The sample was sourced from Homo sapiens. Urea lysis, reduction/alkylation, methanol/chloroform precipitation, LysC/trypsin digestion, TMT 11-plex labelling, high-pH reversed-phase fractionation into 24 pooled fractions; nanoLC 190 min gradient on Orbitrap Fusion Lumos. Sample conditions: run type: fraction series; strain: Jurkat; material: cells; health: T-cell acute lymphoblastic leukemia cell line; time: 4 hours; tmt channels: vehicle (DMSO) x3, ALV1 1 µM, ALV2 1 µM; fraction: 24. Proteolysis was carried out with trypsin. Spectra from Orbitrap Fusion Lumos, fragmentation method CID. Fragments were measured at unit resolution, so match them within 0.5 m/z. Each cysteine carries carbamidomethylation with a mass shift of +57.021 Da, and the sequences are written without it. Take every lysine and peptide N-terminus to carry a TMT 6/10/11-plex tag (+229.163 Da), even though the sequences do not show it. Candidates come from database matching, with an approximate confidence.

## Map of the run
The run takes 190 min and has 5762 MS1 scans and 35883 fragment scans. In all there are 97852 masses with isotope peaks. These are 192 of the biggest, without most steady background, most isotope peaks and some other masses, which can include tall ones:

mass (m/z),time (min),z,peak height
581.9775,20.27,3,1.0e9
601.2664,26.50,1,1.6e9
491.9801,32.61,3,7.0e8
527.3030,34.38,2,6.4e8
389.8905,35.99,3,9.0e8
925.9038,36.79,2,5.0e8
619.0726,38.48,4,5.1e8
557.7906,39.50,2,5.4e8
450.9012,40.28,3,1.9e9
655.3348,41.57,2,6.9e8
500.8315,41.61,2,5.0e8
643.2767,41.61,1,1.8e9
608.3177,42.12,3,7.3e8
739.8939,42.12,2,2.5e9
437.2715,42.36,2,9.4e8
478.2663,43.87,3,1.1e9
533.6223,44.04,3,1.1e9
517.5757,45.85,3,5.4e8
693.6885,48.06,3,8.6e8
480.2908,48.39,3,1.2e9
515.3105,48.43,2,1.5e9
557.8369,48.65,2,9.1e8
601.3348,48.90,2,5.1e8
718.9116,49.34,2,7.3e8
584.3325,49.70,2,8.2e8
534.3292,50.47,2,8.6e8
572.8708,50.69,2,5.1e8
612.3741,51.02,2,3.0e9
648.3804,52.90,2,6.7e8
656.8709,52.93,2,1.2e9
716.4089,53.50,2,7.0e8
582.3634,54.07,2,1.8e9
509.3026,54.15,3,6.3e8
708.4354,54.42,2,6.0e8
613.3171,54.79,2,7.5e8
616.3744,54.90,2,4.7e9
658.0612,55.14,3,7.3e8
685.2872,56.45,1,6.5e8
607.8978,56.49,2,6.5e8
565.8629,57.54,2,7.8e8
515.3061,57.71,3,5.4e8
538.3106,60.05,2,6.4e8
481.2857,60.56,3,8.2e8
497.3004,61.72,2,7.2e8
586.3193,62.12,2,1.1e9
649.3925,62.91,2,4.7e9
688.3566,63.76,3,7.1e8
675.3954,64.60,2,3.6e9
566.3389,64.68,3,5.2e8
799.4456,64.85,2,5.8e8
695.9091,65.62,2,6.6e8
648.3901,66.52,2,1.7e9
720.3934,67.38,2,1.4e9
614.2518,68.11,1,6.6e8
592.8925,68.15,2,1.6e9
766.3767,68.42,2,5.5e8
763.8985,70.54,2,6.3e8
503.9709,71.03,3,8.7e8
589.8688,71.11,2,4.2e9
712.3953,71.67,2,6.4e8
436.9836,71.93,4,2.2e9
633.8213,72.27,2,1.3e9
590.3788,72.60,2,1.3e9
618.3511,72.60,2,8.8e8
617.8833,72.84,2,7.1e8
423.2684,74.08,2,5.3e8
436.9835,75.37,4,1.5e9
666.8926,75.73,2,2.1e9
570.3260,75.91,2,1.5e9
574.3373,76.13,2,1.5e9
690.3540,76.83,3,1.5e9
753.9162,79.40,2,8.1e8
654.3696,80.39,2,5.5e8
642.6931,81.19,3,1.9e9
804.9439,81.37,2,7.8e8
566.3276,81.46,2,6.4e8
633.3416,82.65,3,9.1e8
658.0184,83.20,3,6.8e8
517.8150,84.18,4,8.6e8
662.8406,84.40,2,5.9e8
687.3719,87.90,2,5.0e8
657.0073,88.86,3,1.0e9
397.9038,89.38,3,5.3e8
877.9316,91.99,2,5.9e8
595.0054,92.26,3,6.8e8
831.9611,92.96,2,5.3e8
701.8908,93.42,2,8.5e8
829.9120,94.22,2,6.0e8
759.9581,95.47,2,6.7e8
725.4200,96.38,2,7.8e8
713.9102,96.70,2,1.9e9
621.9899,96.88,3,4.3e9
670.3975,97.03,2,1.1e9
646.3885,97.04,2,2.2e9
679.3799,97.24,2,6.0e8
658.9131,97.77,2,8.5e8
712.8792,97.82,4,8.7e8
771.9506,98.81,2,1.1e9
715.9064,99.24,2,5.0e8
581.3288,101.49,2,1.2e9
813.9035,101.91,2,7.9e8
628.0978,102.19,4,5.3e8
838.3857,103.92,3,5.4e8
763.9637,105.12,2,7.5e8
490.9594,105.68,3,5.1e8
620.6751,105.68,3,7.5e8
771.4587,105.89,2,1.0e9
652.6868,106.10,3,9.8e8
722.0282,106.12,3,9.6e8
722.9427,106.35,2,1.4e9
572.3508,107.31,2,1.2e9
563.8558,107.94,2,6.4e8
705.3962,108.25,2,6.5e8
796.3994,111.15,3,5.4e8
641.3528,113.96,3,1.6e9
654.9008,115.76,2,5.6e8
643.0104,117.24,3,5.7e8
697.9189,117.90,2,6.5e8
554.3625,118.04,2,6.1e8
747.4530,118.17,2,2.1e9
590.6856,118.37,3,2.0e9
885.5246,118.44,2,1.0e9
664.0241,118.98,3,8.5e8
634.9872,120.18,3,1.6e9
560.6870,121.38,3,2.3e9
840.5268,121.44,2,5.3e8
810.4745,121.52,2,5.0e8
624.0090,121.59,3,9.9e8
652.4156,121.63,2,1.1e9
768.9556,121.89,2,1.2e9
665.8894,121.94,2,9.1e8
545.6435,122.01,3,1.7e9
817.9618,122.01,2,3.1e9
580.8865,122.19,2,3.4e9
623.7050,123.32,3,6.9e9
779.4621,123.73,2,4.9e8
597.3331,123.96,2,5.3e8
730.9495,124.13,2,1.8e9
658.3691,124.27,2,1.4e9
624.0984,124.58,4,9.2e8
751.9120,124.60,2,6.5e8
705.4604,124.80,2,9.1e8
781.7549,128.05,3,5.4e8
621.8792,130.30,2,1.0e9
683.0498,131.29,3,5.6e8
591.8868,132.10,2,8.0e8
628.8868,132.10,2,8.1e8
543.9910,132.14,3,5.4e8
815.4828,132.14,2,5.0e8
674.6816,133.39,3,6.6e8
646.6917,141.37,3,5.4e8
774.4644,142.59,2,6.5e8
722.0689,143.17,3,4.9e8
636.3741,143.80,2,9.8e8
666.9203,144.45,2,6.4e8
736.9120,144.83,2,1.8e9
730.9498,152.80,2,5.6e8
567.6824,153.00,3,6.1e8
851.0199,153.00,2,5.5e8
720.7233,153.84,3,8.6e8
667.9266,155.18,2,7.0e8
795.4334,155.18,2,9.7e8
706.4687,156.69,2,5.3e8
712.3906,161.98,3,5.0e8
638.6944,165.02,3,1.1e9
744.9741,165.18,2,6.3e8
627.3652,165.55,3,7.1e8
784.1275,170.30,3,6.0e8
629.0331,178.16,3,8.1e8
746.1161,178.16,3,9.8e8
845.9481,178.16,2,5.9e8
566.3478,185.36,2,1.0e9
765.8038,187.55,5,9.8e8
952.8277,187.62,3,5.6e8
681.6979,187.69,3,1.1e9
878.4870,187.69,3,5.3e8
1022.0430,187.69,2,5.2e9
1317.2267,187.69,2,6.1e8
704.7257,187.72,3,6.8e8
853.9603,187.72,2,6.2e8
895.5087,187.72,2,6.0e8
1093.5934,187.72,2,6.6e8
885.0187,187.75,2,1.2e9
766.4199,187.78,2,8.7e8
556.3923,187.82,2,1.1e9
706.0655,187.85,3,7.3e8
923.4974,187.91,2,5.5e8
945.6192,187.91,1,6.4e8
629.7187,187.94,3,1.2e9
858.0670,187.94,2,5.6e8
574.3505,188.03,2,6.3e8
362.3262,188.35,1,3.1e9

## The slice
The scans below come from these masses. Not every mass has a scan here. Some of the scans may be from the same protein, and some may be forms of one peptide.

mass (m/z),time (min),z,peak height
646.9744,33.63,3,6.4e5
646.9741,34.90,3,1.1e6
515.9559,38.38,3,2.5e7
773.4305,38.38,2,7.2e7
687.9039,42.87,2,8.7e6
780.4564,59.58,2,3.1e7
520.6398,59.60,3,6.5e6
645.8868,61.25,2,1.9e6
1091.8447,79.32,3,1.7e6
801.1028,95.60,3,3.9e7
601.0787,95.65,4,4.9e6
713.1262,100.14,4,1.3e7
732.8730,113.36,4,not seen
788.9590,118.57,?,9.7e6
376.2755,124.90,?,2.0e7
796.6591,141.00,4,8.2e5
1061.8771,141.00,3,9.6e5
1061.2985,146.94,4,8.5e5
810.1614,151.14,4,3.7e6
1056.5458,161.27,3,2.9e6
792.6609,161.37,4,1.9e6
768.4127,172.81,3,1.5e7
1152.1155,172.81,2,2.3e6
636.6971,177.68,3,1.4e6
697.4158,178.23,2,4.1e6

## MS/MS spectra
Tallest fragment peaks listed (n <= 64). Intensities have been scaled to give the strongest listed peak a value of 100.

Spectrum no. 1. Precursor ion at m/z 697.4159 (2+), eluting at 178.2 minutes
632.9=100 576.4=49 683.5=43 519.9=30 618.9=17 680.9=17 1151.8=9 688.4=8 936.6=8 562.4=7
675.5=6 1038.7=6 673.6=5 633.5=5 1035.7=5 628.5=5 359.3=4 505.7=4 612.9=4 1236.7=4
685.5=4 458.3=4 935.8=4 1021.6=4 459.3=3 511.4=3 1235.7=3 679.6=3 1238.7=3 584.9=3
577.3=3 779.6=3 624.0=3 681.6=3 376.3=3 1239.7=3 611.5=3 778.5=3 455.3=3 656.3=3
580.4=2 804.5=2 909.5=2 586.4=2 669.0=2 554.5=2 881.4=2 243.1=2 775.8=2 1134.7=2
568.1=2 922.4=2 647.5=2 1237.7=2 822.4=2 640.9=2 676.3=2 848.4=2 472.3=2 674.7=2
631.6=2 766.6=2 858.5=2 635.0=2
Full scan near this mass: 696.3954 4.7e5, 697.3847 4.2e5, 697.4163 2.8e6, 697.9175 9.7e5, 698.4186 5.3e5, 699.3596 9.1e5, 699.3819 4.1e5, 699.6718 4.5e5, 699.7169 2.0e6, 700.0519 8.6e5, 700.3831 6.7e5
Sequence: EIFRNEK - good
Protein: DNA-directed RNA polymerases I and III subunit RPAC1 (POLR1C, O15160)
Peak assignments: 376.3 y1 | 472.3 b2 | 688.4 parent-18^2+ | 922.4 y5 | 1035.7 y6

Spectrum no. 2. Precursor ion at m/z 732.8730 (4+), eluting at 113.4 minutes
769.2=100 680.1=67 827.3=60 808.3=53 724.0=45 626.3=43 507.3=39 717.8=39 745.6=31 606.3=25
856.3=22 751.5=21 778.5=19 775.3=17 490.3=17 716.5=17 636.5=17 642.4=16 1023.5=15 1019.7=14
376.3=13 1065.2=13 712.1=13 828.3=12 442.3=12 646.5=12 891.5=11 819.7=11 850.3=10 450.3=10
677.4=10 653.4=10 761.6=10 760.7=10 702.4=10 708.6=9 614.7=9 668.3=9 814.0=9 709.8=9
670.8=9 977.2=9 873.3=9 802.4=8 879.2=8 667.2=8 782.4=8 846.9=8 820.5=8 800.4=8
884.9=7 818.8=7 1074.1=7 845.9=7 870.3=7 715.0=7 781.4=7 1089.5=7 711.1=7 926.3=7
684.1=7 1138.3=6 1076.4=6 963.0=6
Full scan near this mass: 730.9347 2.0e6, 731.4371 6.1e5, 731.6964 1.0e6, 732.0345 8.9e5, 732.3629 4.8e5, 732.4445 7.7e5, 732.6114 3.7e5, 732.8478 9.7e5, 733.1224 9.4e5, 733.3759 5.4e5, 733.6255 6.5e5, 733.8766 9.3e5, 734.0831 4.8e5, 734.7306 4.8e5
Sequence: LDLSHCSHLTDQSSNLLTAVGSSTR - good
Protein: Lysine-specific demethylase 2A (KDM2A, Q9Y2K7)
Peak assignments: 450.3 y4 | 490.3 y5-17 | 507.3 y5 | 606.3 y6 | 677.4 y7 | 680.1 b16^3+ | 711.1 y14^2+ | 717.8 b17^3+ | 775.3 b19^3+ | 778.5 y8 | 808.3 b20^3+ | 827.3 b21^3+ | 856.3 b22^3+ | 891.5 y9 | 963.0 b15^2+ | 1019.7 b16^2+

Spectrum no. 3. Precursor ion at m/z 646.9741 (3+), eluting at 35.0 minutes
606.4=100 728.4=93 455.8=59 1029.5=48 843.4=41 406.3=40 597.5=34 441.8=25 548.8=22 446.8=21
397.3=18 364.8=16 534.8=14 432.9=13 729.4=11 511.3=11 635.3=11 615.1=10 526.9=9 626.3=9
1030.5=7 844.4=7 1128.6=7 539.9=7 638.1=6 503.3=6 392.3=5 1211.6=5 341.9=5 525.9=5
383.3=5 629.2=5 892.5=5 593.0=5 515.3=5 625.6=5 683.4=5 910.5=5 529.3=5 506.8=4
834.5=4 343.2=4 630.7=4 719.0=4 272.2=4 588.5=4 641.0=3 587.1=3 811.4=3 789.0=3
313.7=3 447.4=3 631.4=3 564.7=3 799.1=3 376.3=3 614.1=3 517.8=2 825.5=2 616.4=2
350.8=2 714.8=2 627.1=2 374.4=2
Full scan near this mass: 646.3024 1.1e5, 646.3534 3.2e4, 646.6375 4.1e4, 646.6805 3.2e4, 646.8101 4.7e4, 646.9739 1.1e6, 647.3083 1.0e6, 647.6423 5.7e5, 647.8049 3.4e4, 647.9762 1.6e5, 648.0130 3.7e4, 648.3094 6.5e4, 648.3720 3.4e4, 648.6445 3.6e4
Sequence: GSHN[Deamidated]GQVWDPQCAPR - firm
Protein: Lysine-specific demethylase 2A (KDM2A, Q9Y2K7)
Peak assignments: 272.2 y2 | 313.7 b4^2+ | 343.2 y3 | 364.8 y6^2+ | 374.4 b2 | 397.3 b6-18^2+ | 406.3 b6^2+ | 446.8 b7-18^2+ | 455.8 b7^2+ | 503.3 y4 | 511.3 b3 | 515.3 y8^2+ | 548.8 b8^2+ | 564.7 y9^2+ | 597.5 b9-18^2+ | 606.4 b9^2+ | 626.3 b4 | 631.4 y5 | 683.4 b5 | 714.8 y12^2+ | 719.0 b11^2+ | 728.4 y6 | 729.4 y6 M+1 | 799.1 b12^2+ | 811.4 b6 | 834.5 b13^2+ | 843.4 y7 | 844.4 y7 M+1 | 910.5 b7 | 1029.5 y8 | 1030.5 y8 M+1 | 1128.6 y9 | 1211.6 b9

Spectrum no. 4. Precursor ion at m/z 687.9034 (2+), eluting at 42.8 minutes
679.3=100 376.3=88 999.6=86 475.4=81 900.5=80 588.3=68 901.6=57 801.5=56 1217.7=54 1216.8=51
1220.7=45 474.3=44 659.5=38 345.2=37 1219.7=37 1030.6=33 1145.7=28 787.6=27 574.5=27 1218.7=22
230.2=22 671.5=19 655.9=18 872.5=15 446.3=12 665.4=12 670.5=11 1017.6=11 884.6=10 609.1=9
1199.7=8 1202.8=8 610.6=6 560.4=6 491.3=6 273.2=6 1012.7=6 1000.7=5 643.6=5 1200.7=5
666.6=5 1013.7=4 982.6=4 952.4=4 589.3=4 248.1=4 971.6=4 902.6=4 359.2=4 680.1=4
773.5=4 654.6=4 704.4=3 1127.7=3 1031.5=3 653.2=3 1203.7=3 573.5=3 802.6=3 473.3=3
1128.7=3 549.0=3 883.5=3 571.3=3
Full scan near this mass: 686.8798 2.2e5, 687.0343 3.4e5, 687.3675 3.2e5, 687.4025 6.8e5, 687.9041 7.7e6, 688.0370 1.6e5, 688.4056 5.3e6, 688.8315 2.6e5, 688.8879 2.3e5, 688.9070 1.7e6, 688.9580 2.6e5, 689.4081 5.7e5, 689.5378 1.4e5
Sequence: DENVNVVK - firm
Protein: Symplekin (SYMPK, Q92797)
Peak assignments: 345.2 b1 | 359.2 y1-17 | 376.3 y1 | 446.3 a2 | 474.3 b2 | 475.4 y2 | 560.4 a3 | 571.3 b3-17 | 574.5 y3 | 588.3 b3 | 589.3 b3 M+1 | 670.5 y4-18 or b4-17 | 671.5 y4-17 | 679.3 parent-18^2+ | 773.5 a5 | 787.6 y5 | 801.5 b5 | 802.6 b5 M+1 | 872.5 a6 | 883.5 b6-17 | 884.6 y6-17 | 900.5 b6 | 901.6 y6 | 902.6 y6 M+1 | 971.6 a7 | 982.6 b7-17 | 999.6 b7 | 1000.7 b7 M+1 | 1012.7 y7-18 | 1030.6 y7 | 1031.5 y7 M+1

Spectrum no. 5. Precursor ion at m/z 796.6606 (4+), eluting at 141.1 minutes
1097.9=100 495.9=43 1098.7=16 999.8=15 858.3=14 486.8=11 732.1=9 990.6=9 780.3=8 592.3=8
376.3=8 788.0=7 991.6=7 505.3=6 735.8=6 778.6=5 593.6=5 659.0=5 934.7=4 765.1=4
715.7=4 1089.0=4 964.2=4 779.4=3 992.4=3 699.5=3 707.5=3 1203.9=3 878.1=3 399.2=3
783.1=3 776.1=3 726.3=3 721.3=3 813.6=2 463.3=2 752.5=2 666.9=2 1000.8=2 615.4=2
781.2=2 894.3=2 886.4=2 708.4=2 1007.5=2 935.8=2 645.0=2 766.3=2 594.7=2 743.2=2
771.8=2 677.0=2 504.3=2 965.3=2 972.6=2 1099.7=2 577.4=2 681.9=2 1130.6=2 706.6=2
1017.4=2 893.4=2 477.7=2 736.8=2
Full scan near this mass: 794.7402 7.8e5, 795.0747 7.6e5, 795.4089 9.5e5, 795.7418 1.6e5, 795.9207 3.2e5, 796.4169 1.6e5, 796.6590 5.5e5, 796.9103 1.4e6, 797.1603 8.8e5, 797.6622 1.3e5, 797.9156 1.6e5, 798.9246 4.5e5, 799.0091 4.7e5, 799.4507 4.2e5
Sequence: M[Oxidation]ISEGLDPDLLERPDAPVPDGESEK - firm
Protein: WASH complex subunit 3 (WASHC3, Q9Y3C0)
Peak assignments: 376.3 y1 | 495.9 y7^2+ | 505.3 y2 | 592.3 y3 | 732.1 y18^3+ | 778.6 y5 | 780.3 b12^2+ | 813.6 y13^2+ | 858.3 b13^2+ | 878.1 y14^2+ | 934.7 y15^2+ | 964.2 b15^2+ | 990.6 y7 | 999.8 b16^2+ | 1097.9 b18^2+

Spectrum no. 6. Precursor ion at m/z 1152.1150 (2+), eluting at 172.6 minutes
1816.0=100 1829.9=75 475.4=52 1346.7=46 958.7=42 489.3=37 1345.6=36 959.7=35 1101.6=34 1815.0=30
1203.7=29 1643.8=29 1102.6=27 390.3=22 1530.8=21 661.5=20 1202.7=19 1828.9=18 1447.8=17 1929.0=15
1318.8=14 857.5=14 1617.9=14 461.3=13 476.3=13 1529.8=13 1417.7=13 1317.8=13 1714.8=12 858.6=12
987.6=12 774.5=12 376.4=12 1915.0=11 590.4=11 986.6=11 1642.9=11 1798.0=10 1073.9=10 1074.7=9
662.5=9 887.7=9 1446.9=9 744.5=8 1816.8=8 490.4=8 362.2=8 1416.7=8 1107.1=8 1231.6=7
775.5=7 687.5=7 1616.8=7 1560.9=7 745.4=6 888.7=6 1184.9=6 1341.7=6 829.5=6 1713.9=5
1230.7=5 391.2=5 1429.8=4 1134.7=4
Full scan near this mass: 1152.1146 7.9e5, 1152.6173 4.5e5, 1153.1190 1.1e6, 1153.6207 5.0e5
Sequence: CVPTGIEDEDALIADVK - firm
Protein: Lysine-specific demethylase 2A (KDM2A, Q9Y2K7)
Peak assignments: 362.2 a1 | 376.4 y1 | 390.3 b1 | 391.2 b1 M+1 | 461.3 a2 | 475.4 y2 | 476.3 y2 M+1 | 489.3 b2 | 490.4 b2 M+1 | 590.4 y3 | 661.5 y4 | 662.5 y4 M+1 | 687.5 b4 | 744.5 b5 | 774.5 y5 | 775.5 y5 M+1 | 829.5 a6 | 857.5 b6 | 887.7 y6 | 888.7 y6 M+1 | 958.7 y7 | 986.6 b7 | 1101.6 b8 | 1102.6 b8 M+1 | 1184.9 y9-18 | 1202.7 y9 | 1230.7 b9 | 1317.8 y10 | 1345.6 b10 | 1416.7 b11 | 1429.8 y11-17 | 1446.9 y11 | 1529.8 b12 | 1616.8 y13 | 1642.9 b13 | 1713.9 b14 | 1798.0 y15-17 | 1815.0 y15 | 1828.9 b15

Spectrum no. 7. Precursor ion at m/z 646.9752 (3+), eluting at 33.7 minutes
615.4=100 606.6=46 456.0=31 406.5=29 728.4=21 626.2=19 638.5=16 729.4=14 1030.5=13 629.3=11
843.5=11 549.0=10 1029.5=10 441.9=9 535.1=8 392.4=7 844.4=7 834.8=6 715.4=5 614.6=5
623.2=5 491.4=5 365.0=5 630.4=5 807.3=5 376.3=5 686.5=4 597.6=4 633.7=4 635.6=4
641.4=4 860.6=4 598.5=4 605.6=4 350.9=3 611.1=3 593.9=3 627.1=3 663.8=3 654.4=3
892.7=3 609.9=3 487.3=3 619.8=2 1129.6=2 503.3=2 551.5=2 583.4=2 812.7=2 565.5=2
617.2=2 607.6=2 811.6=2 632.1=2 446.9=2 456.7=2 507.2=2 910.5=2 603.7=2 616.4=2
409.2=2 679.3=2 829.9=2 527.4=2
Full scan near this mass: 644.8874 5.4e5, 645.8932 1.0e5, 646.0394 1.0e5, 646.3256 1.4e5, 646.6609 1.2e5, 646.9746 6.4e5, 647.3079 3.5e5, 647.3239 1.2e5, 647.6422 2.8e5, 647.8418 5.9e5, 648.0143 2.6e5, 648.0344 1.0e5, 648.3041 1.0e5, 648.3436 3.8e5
Same precursor as scan 3. Recurring here: that scan's b7, b7^2+, b8^2+, b9^2+, y4, y6, y7 and y8.
Sequence: GSHN[Deamidated]GQVWDPQCAPR - good
Protein: Lysine-specific demethylase 2A (KDM2A, Q9Y2K7)
Peak assignments: 406.5 b6^2+ | 456.0 b7^2+ | 503.3 y4 | 549.0 b8^2+ | 606.6 b9^2+ | 626.2 b4 | 627.1 b4 M+1 | 728.4 y6 | 843.5 y7 | 844.4 y7 M+1 | 910.5 b7 | 1029.5 y8

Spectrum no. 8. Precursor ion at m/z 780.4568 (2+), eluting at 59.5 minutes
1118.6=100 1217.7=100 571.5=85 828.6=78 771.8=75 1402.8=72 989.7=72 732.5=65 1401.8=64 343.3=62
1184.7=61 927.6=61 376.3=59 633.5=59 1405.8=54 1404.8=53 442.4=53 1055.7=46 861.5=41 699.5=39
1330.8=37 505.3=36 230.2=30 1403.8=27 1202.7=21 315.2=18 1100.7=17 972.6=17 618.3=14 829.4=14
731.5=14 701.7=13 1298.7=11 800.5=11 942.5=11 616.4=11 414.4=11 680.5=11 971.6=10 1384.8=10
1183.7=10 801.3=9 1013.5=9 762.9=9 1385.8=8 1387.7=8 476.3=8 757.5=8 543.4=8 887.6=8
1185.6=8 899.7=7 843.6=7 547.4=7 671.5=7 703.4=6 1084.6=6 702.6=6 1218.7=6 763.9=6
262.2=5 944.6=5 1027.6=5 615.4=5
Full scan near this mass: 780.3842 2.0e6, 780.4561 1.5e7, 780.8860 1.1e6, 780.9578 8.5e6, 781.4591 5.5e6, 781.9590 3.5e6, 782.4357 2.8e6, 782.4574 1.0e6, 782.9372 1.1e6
Sequence: LVEQEVQEK - firm
Protein: Centrosome-associated protein CEP250 (CEP250, Q9BV73)
Peak assignments: 315.2 a1 | 343.3 b1 | 376.3 y1 | 414.4 a2 | 442.4 b2 | 505.3 y2 | 543.4 a3 | 571.5 b3 | 615.4 y3-18 | 616.4 y3-17 | 633.5 y3 | 671.5 a4 | 699.5 b4 | 732.5 y4 | 771.8 parent-18^2+ | 800.5 a5 | 828.6 b5 | 829.4 b5 M+1 | 843.6 y5-18 | 861.5 y5 | 899.7 a6 | 927.6 b6 | 971.6 y6-18 | 972.6 y6-17 | 989.7 y6 | 1027.6 a7 | 1055.7 b7 | 1100.7 y7-18 | 1118.6 y7 | 1184.7 b8 | 1185.6 b8 M+1 | 1217.7 y8 | 1218.7 y8 M+1

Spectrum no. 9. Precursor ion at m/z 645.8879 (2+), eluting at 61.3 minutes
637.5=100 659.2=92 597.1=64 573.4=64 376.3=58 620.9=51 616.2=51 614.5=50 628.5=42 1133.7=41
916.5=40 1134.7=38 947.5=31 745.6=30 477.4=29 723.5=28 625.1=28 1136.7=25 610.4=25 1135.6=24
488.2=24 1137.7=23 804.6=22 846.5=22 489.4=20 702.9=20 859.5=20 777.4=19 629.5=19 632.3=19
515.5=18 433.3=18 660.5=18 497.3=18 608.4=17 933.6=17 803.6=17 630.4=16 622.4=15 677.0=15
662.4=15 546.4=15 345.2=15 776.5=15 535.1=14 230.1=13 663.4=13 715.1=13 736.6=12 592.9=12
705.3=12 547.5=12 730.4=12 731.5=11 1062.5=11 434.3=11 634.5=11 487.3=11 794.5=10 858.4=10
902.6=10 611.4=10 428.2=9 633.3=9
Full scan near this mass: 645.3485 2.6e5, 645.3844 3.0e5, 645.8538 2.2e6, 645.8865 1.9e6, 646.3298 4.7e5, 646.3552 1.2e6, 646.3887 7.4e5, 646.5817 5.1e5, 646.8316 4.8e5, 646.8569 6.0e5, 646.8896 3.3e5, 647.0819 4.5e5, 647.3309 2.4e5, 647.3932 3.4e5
Sequence: DGETLLGK - tentative
Protein: Cubilin (CUBN, O60494), if the peptide is right
Peak assignments: 345.2 b1 | 376.3 y1 | 433.3 y2 | 546.4 y3 | 632.3 b4 | 633.3 b4 M+1 | 659.2 y4 | 745.6 b5 | 858.4 b6

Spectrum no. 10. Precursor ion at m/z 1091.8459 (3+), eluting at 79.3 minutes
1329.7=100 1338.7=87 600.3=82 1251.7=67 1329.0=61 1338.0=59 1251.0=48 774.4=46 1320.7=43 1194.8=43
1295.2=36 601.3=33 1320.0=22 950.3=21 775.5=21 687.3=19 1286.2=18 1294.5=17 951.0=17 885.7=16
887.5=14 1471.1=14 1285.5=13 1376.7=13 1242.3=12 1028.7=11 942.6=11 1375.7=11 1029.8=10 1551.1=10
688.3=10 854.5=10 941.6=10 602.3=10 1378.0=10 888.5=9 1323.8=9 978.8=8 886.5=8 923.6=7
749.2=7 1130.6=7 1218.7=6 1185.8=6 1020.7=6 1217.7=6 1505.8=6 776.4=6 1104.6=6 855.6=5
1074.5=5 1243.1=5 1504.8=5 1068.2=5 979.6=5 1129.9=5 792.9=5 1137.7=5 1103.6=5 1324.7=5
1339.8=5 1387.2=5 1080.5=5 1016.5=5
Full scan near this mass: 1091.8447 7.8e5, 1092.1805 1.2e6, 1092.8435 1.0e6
Sequence: CHTLLSPVTEESGEEGTNSEISSPPACR - firm
Protein: Nesprin-1 (SYNE1, Q8NF91)
Peak assignments: 600.3 y5 | 601.3 y5 M+1 | 687.3 y6 | 688.3 y6 M+1 | 749.2 b11^2+ | 774.4 y7 | 775.5 y7 M+1 | 854.5 b5 | 855.6 b5 M+1 | 885.7 b14^2+ | 887.5 y8 | 888.5 y8 M+1 | 923.6 b6-18 | 941.6 b6 | 950.3 b15^2+ | 978.8 b16^2+ | 1016.5 y9 | 1103.6 y10 | 1129.9 b19^2+ | 1137.7 b8 | 1217.7 y11 | 1251.0 b21^2+ | 1294.5 b22^2+ | 1323.8 y25^2+ | 1338.0 b23^2+ | 1375.7 y13 | 1504.8 y14 | 1505.8 y14 M+1

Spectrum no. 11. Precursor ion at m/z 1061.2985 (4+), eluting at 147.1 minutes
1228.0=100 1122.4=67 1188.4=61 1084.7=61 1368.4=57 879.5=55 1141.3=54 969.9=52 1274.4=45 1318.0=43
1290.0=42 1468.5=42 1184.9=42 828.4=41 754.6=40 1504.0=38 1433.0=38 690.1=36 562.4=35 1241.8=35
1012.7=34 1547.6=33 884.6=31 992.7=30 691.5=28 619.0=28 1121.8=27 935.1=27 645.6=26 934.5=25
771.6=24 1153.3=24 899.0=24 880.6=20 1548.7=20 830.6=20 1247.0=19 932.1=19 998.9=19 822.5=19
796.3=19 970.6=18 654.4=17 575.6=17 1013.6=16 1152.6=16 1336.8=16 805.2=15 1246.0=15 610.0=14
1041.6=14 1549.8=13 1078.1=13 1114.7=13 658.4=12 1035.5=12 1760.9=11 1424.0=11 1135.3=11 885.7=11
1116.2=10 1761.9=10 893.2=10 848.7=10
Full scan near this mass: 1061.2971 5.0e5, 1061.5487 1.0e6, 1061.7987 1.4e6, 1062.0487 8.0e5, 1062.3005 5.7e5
Sequence: GEEILIQHSAAETSGDAGEKPDVLSQELGMEGEK - firm
Protein: Nesprin-1 (SYNE1, Q8NF91)
Peak assignments: 562.4 y3 | 575.6 b8^2+ | 619.0 b9^2+ | 654.4 b10^2+ | 658.4 b4 | 690.1 b11^2+ | 691.5 y4 | 754.6 b12^2+ | 771.6 b5 | 805.2 b13^2+ | 822.5 y5 | 828.4 b20^3+ | 848.7 b14^2+ | 879.5 y6 | 880.6 y6 M+1 | 884.6 b6 | 885.7 b6 M+1 | 899.0 b22^3+ | 932.1 b23^3+ | 934.5 b16^2+ | 969.9 b24^3+ or b17^2+ | 992.7 y7 | 998.9 b18^2+ or b25^3+ | 1012.7 b7 | 1013.6 b7 M+1 | 1041.6 b26^3+ | 1084.7 b27^3+ | 1121.8 y8 or a8 | 1141.3 b29^3+ | 1152.6 y17^2+ | 1184.9 b30^3+ | 1188.4 y18^2+ | 1228.0 b31^3+ | 1241.8 b20^2+ | 1246.0 y19^2+ | 1247.0 b32^3+ | 1274.4 y20^2+ | 1290.0 b33^3+ or b21^2+ | 1318.0 y21^2+ | 1336.8 y10 | 1368.4 y22^2+ | 1424.0 y23-18^2+ | 1433.0 y23^2+ | 1468.5 y24^2+ | 1504.0 y25^2+ | 1547.6 y26^2+ | 1760.9 y14 | 1761.9 y14 M+1

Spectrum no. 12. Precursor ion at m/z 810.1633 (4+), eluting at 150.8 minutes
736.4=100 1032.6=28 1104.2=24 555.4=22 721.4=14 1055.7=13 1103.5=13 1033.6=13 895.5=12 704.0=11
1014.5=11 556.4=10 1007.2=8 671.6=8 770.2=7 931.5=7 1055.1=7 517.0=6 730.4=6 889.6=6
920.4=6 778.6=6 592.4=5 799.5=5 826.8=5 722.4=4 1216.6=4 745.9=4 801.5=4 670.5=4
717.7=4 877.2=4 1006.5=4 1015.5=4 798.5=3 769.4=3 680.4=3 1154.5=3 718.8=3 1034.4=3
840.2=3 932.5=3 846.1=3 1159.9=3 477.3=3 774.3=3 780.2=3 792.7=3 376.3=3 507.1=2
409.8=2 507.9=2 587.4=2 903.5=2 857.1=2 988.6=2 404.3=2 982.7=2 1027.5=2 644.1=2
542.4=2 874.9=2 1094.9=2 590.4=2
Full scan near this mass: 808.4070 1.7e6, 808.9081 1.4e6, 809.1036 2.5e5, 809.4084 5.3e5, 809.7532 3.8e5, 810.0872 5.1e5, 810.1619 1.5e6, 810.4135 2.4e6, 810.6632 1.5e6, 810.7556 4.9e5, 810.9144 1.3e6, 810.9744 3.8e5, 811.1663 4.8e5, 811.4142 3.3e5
Sequence: SCDEPLTPPPHSPTSMLQLIHDPVSPR - firm
Protein: Lysine-specific demethylase 2A (KDM2A, Q9Y2K7)
Peak assignments: 477.3 b2 | 555.4 y5 | 556.4 y5 M+1 | 592.4 b3 | 670.5 y6 | 721.4 b4 | 722.4 b4 M+1 | 736.4 y20^3+ | 846.1 y15^2+ | 889.6 y16^2+ | 895.5 b22^3+ | 931.5 b6 | 932.5 b6 M+1 | 982.7 b16^2+ | 1014.5 b7-18 | 1015.5 b7-18 M+1 | 1032.6 b7 | 1055.1 y19^2+ | 1103.5 y20^2+ or b18^2+

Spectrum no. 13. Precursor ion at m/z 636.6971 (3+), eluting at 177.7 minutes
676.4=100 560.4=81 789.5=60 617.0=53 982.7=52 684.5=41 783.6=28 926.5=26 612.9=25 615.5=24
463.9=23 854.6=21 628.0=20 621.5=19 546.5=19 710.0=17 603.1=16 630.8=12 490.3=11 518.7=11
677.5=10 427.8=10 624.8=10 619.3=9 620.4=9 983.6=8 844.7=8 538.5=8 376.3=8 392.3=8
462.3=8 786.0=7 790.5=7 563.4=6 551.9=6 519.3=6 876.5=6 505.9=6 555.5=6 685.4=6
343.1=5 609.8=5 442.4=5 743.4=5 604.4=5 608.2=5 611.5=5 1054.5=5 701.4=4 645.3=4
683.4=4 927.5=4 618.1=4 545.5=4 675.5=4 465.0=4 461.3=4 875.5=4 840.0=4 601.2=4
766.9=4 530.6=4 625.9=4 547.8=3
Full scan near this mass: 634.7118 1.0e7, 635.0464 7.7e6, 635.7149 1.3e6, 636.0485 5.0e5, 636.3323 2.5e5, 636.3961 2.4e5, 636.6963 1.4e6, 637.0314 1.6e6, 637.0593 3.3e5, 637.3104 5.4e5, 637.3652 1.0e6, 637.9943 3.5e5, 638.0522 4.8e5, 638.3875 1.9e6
Sequence: LVLEVAQHLGES[Formyl]TVR - tentative / LVLEVAQHLGEST[Formyl]VR - speculative
Localization is not certain.
Protein: ATP synthase F(1) complex subunit beta, mitochondrial (ATP5F1B, P06576)
Peak assignments (best match): 427.8 b6^2+ | 442.4 b2 | 463.9 y8^2+ | 490.3 y4 | 555.5 b3 | 560.4 b8^2+ | 563.4 y10^2+ | 612.9 y11^2+ | 617.0 b9^2+ | 619.3 y5 | 630.8 parent-18^3+ | 676.4 y6 | 684.5 b4 | 685.4 b4 M+1 | 710.0 b11^2+ | 783.6 b5 or y14^2+ | 789.5 y7 | 790.5 y7 M+1 | 854.6 b6 | 926.5 y8 | 927.5 y8 M+1 | 982.7 b7 | 983.6 b7 M+1 | 1054.5 y9

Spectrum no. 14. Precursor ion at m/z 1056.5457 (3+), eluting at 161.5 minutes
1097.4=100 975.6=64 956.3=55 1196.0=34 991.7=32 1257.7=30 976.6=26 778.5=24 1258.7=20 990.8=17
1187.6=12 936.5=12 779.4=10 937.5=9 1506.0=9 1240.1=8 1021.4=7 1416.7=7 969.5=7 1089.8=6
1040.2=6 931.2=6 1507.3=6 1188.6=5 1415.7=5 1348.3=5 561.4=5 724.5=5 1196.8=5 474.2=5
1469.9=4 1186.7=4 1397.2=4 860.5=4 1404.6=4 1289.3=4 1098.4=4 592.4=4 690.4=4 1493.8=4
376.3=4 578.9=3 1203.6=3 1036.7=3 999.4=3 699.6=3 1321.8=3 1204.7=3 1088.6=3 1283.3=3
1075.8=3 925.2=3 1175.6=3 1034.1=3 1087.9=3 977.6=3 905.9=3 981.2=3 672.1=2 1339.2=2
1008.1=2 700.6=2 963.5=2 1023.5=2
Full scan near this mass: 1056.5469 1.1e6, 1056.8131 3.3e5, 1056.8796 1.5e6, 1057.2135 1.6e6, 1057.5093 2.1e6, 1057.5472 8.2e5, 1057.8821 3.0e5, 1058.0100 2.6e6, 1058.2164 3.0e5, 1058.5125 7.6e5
Relative to scan 5, this peptide measures about 16.00 Da lighter. The peaks in common include that scan's y1, y3 and y5. Shifted by that mass, divided by the ion's charge: scan 5's b15^2+ to 956.3.
Sequence: MISEGLDPDLLERPDAPVPDGESEK - firm
Protein: WASH complex subunit 3 (WASHC3, Q9Y3C0)
Peak assignments: 376.3 y1 | 474.2 b2 | 561.4 b3 | 592.4 y3 | 690.4 b4 | 778.5 y5 | 779.4 y5 M+1 | 860.5 b6 | 936.5 y24^3+ | 956.3 b15^2+ | 975.6 b7 | 976.6 b7 M+1 | 1097.4 y18^2+ | 1186.7 y9 | 1187.6 b9 | 1188.6 b9 M+1 | 1196.0 b20^2+ | 1257.7 y10 | 1258.7 y10 M+1 | 1469.9 y12

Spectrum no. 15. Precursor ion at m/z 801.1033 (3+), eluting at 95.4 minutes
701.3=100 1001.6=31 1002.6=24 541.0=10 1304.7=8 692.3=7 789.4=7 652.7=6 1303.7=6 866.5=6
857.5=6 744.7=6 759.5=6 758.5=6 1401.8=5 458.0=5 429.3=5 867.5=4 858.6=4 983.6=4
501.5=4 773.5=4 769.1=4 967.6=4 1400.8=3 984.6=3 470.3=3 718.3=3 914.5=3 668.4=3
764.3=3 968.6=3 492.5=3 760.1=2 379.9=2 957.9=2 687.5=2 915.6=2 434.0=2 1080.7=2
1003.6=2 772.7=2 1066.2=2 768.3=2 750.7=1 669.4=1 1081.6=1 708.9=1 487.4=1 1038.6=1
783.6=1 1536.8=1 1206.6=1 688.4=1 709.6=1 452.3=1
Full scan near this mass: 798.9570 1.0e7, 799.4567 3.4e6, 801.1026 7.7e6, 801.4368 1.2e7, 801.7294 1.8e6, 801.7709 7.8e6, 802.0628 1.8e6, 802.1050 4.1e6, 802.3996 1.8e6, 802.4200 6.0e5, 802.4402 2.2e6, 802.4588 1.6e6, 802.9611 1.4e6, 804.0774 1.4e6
Sequence: GSLAEAVGSPPPAATPTPTPPTR - firm
Protein: Epsin-1 (EPN1, Q9Y6I3)
Peak assignments: 470.3 y4 | 541.0 b10-18^2+ | 652.7 y13^2+ | 668.4 y6 | 687.5 b5 | 688.4 b5 M+1 | 701.3 y14^2+ | 744.7 y15^2+ | 758.5 b6 | 759.5 b15-18^2+ | 857.5 b7 | 858.6 b7 M+1 | 866.5 y8 | 914.5 b8 | 915.6 b8 M+1 | 967.6 y9 | 968.6 y9 M+1 | 983.6 b9-18 | 984.6 b9-18 M+1 | 1001.6 b9 | 1002.6 b9 M+1 | 1038.6 y10 | 1303.7 y13 | 1400.8 y14

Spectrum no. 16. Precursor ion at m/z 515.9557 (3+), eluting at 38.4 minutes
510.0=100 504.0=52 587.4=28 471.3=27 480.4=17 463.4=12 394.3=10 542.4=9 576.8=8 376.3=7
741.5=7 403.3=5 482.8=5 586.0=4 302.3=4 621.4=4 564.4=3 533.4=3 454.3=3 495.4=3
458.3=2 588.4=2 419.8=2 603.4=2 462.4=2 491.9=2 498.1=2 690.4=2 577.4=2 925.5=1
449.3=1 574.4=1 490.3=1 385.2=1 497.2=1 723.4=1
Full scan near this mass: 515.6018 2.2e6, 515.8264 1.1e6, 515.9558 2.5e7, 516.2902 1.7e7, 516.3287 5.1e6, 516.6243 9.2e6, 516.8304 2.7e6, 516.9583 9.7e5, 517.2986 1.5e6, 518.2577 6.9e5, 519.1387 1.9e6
Sequence: DLEPGPSGTSK - firm
Protein: Symplekin (SYMPK, Q92797)
Peak assignments: 376.3 y1 | 394.3 y6-18^2+ | 403.3 y6^2+ | 419.8 b6^2+ | 454.3 b7-18^2+ | 458.3 b2 | 463.4 y2 | 471.3 y8-18^2+ | 480.4 y8^2+ | 482.8 b8-18^2+ | 510.0 parent-18^3+ | 533.4 b9-18^2+ | 542.4 b9^2+ | 564.4 y3 | 586.0 b10^2+ | 587.4 b3 | 588.4 b3 M+1 | 603.4 y4-18 | 621.4 y4 | 741.5 b5 | 925.5 b7

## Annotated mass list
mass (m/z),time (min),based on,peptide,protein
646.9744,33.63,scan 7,GSHN[Deamidated]GQVWDPQCAPR,KDM2A
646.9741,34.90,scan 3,GSHN[Deamidated]GQVWDPQCAPR,KDM2A
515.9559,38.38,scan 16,DLEPGPSGTSK,SYMPK
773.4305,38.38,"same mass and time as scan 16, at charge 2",DLEPGPSGTSK,SYMPK
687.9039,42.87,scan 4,DENVNVVK,SYMPK
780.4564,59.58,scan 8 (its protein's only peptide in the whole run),LVEQEVQEK,CEP250 (rests on one peptide)
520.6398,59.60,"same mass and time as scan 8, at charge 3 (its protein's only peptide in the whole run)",LVEQEVQEK,CEP250 (rests on one peptide)
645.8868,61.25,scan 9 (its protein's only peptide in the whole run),DGETLLGK (uncertain),"CUBN, if the peptide is right (rests on one peptide)"
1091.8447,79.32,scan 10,CHTLLSPVTEESGEEGTNSEISSPPACR,SYNE1
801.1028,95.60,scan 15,GSLAEAVGSPPPAATPTPTPPTR,EPN1
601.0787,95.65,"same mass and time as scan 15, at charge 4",GSLAEAVGSPPPAATPTPTPPTR,EPN1
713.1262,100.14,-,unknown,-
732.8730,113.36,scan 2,LDLSHCSHLTDQSSNLLTAVGSSTR,KDM2A
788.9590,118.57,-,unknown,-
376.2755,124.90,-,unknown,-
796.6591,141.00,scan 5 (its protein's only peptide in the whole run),M[Oxidation]ISEGLDPDLLERPDAPVPDGESEK,WASHC3 (rests on one peptide)
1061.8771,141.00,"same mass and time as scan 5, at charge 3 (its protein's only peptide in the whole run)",M[Oxidation]ISEGLDPDLLERPDAPVPDGESEK,WASHC3 (rests on one peptide)
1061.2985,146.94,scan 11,GEEILIQHSAAETSGDAGEKPDVLSQELGMEGEK,SYNE1
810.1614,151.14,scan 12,SCDEPLTPPPHSPTSMLQLIHDPVSPR,KDM2A
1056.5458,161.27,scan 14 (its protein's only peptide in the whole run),MISEGLDPDLLERPDAPVPDGESEK,WASHC3 (rests on one peptide)
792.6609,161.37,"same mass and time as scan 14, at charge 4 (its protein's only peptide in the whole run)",MISEGLDPDLLERPDAPVPDGESEK,WASHC3 (rests on one peptide)
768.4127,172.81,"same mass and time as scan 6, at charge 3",CVPTGIEDEDALIADVK,KDM2A
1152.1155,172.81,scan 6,CVPTGIEDEDALIADVK,KDM2A
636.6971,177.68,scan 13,LVLEVAQHLGES[Formyl]TVR (site uncertain),ATP5F1B
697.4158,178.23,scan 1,EIFRNEK,POLR1C

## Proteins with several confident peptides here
- Scans 2, 3, 6, 7 and 12: 4 peptides of Lysine-specific demethylase 2A (KDM2A, Q9Y2K7). These scans cover residues 432-446, 477-493, 707-733 and 1069-1093 of its 1162 residues.
- Scans 4 and 16: 2 peptides of Symplekin (SYMPK, Q92797). These scans cover residues 120-127 and 374-384 of its 1274 residues.
- Scans 10 and 11: 2 peptides of Nesprin-1 (SYNE1, Q8NF91). These scans cover residues 5853-5880 and 6255-6288 of its 8797 residues.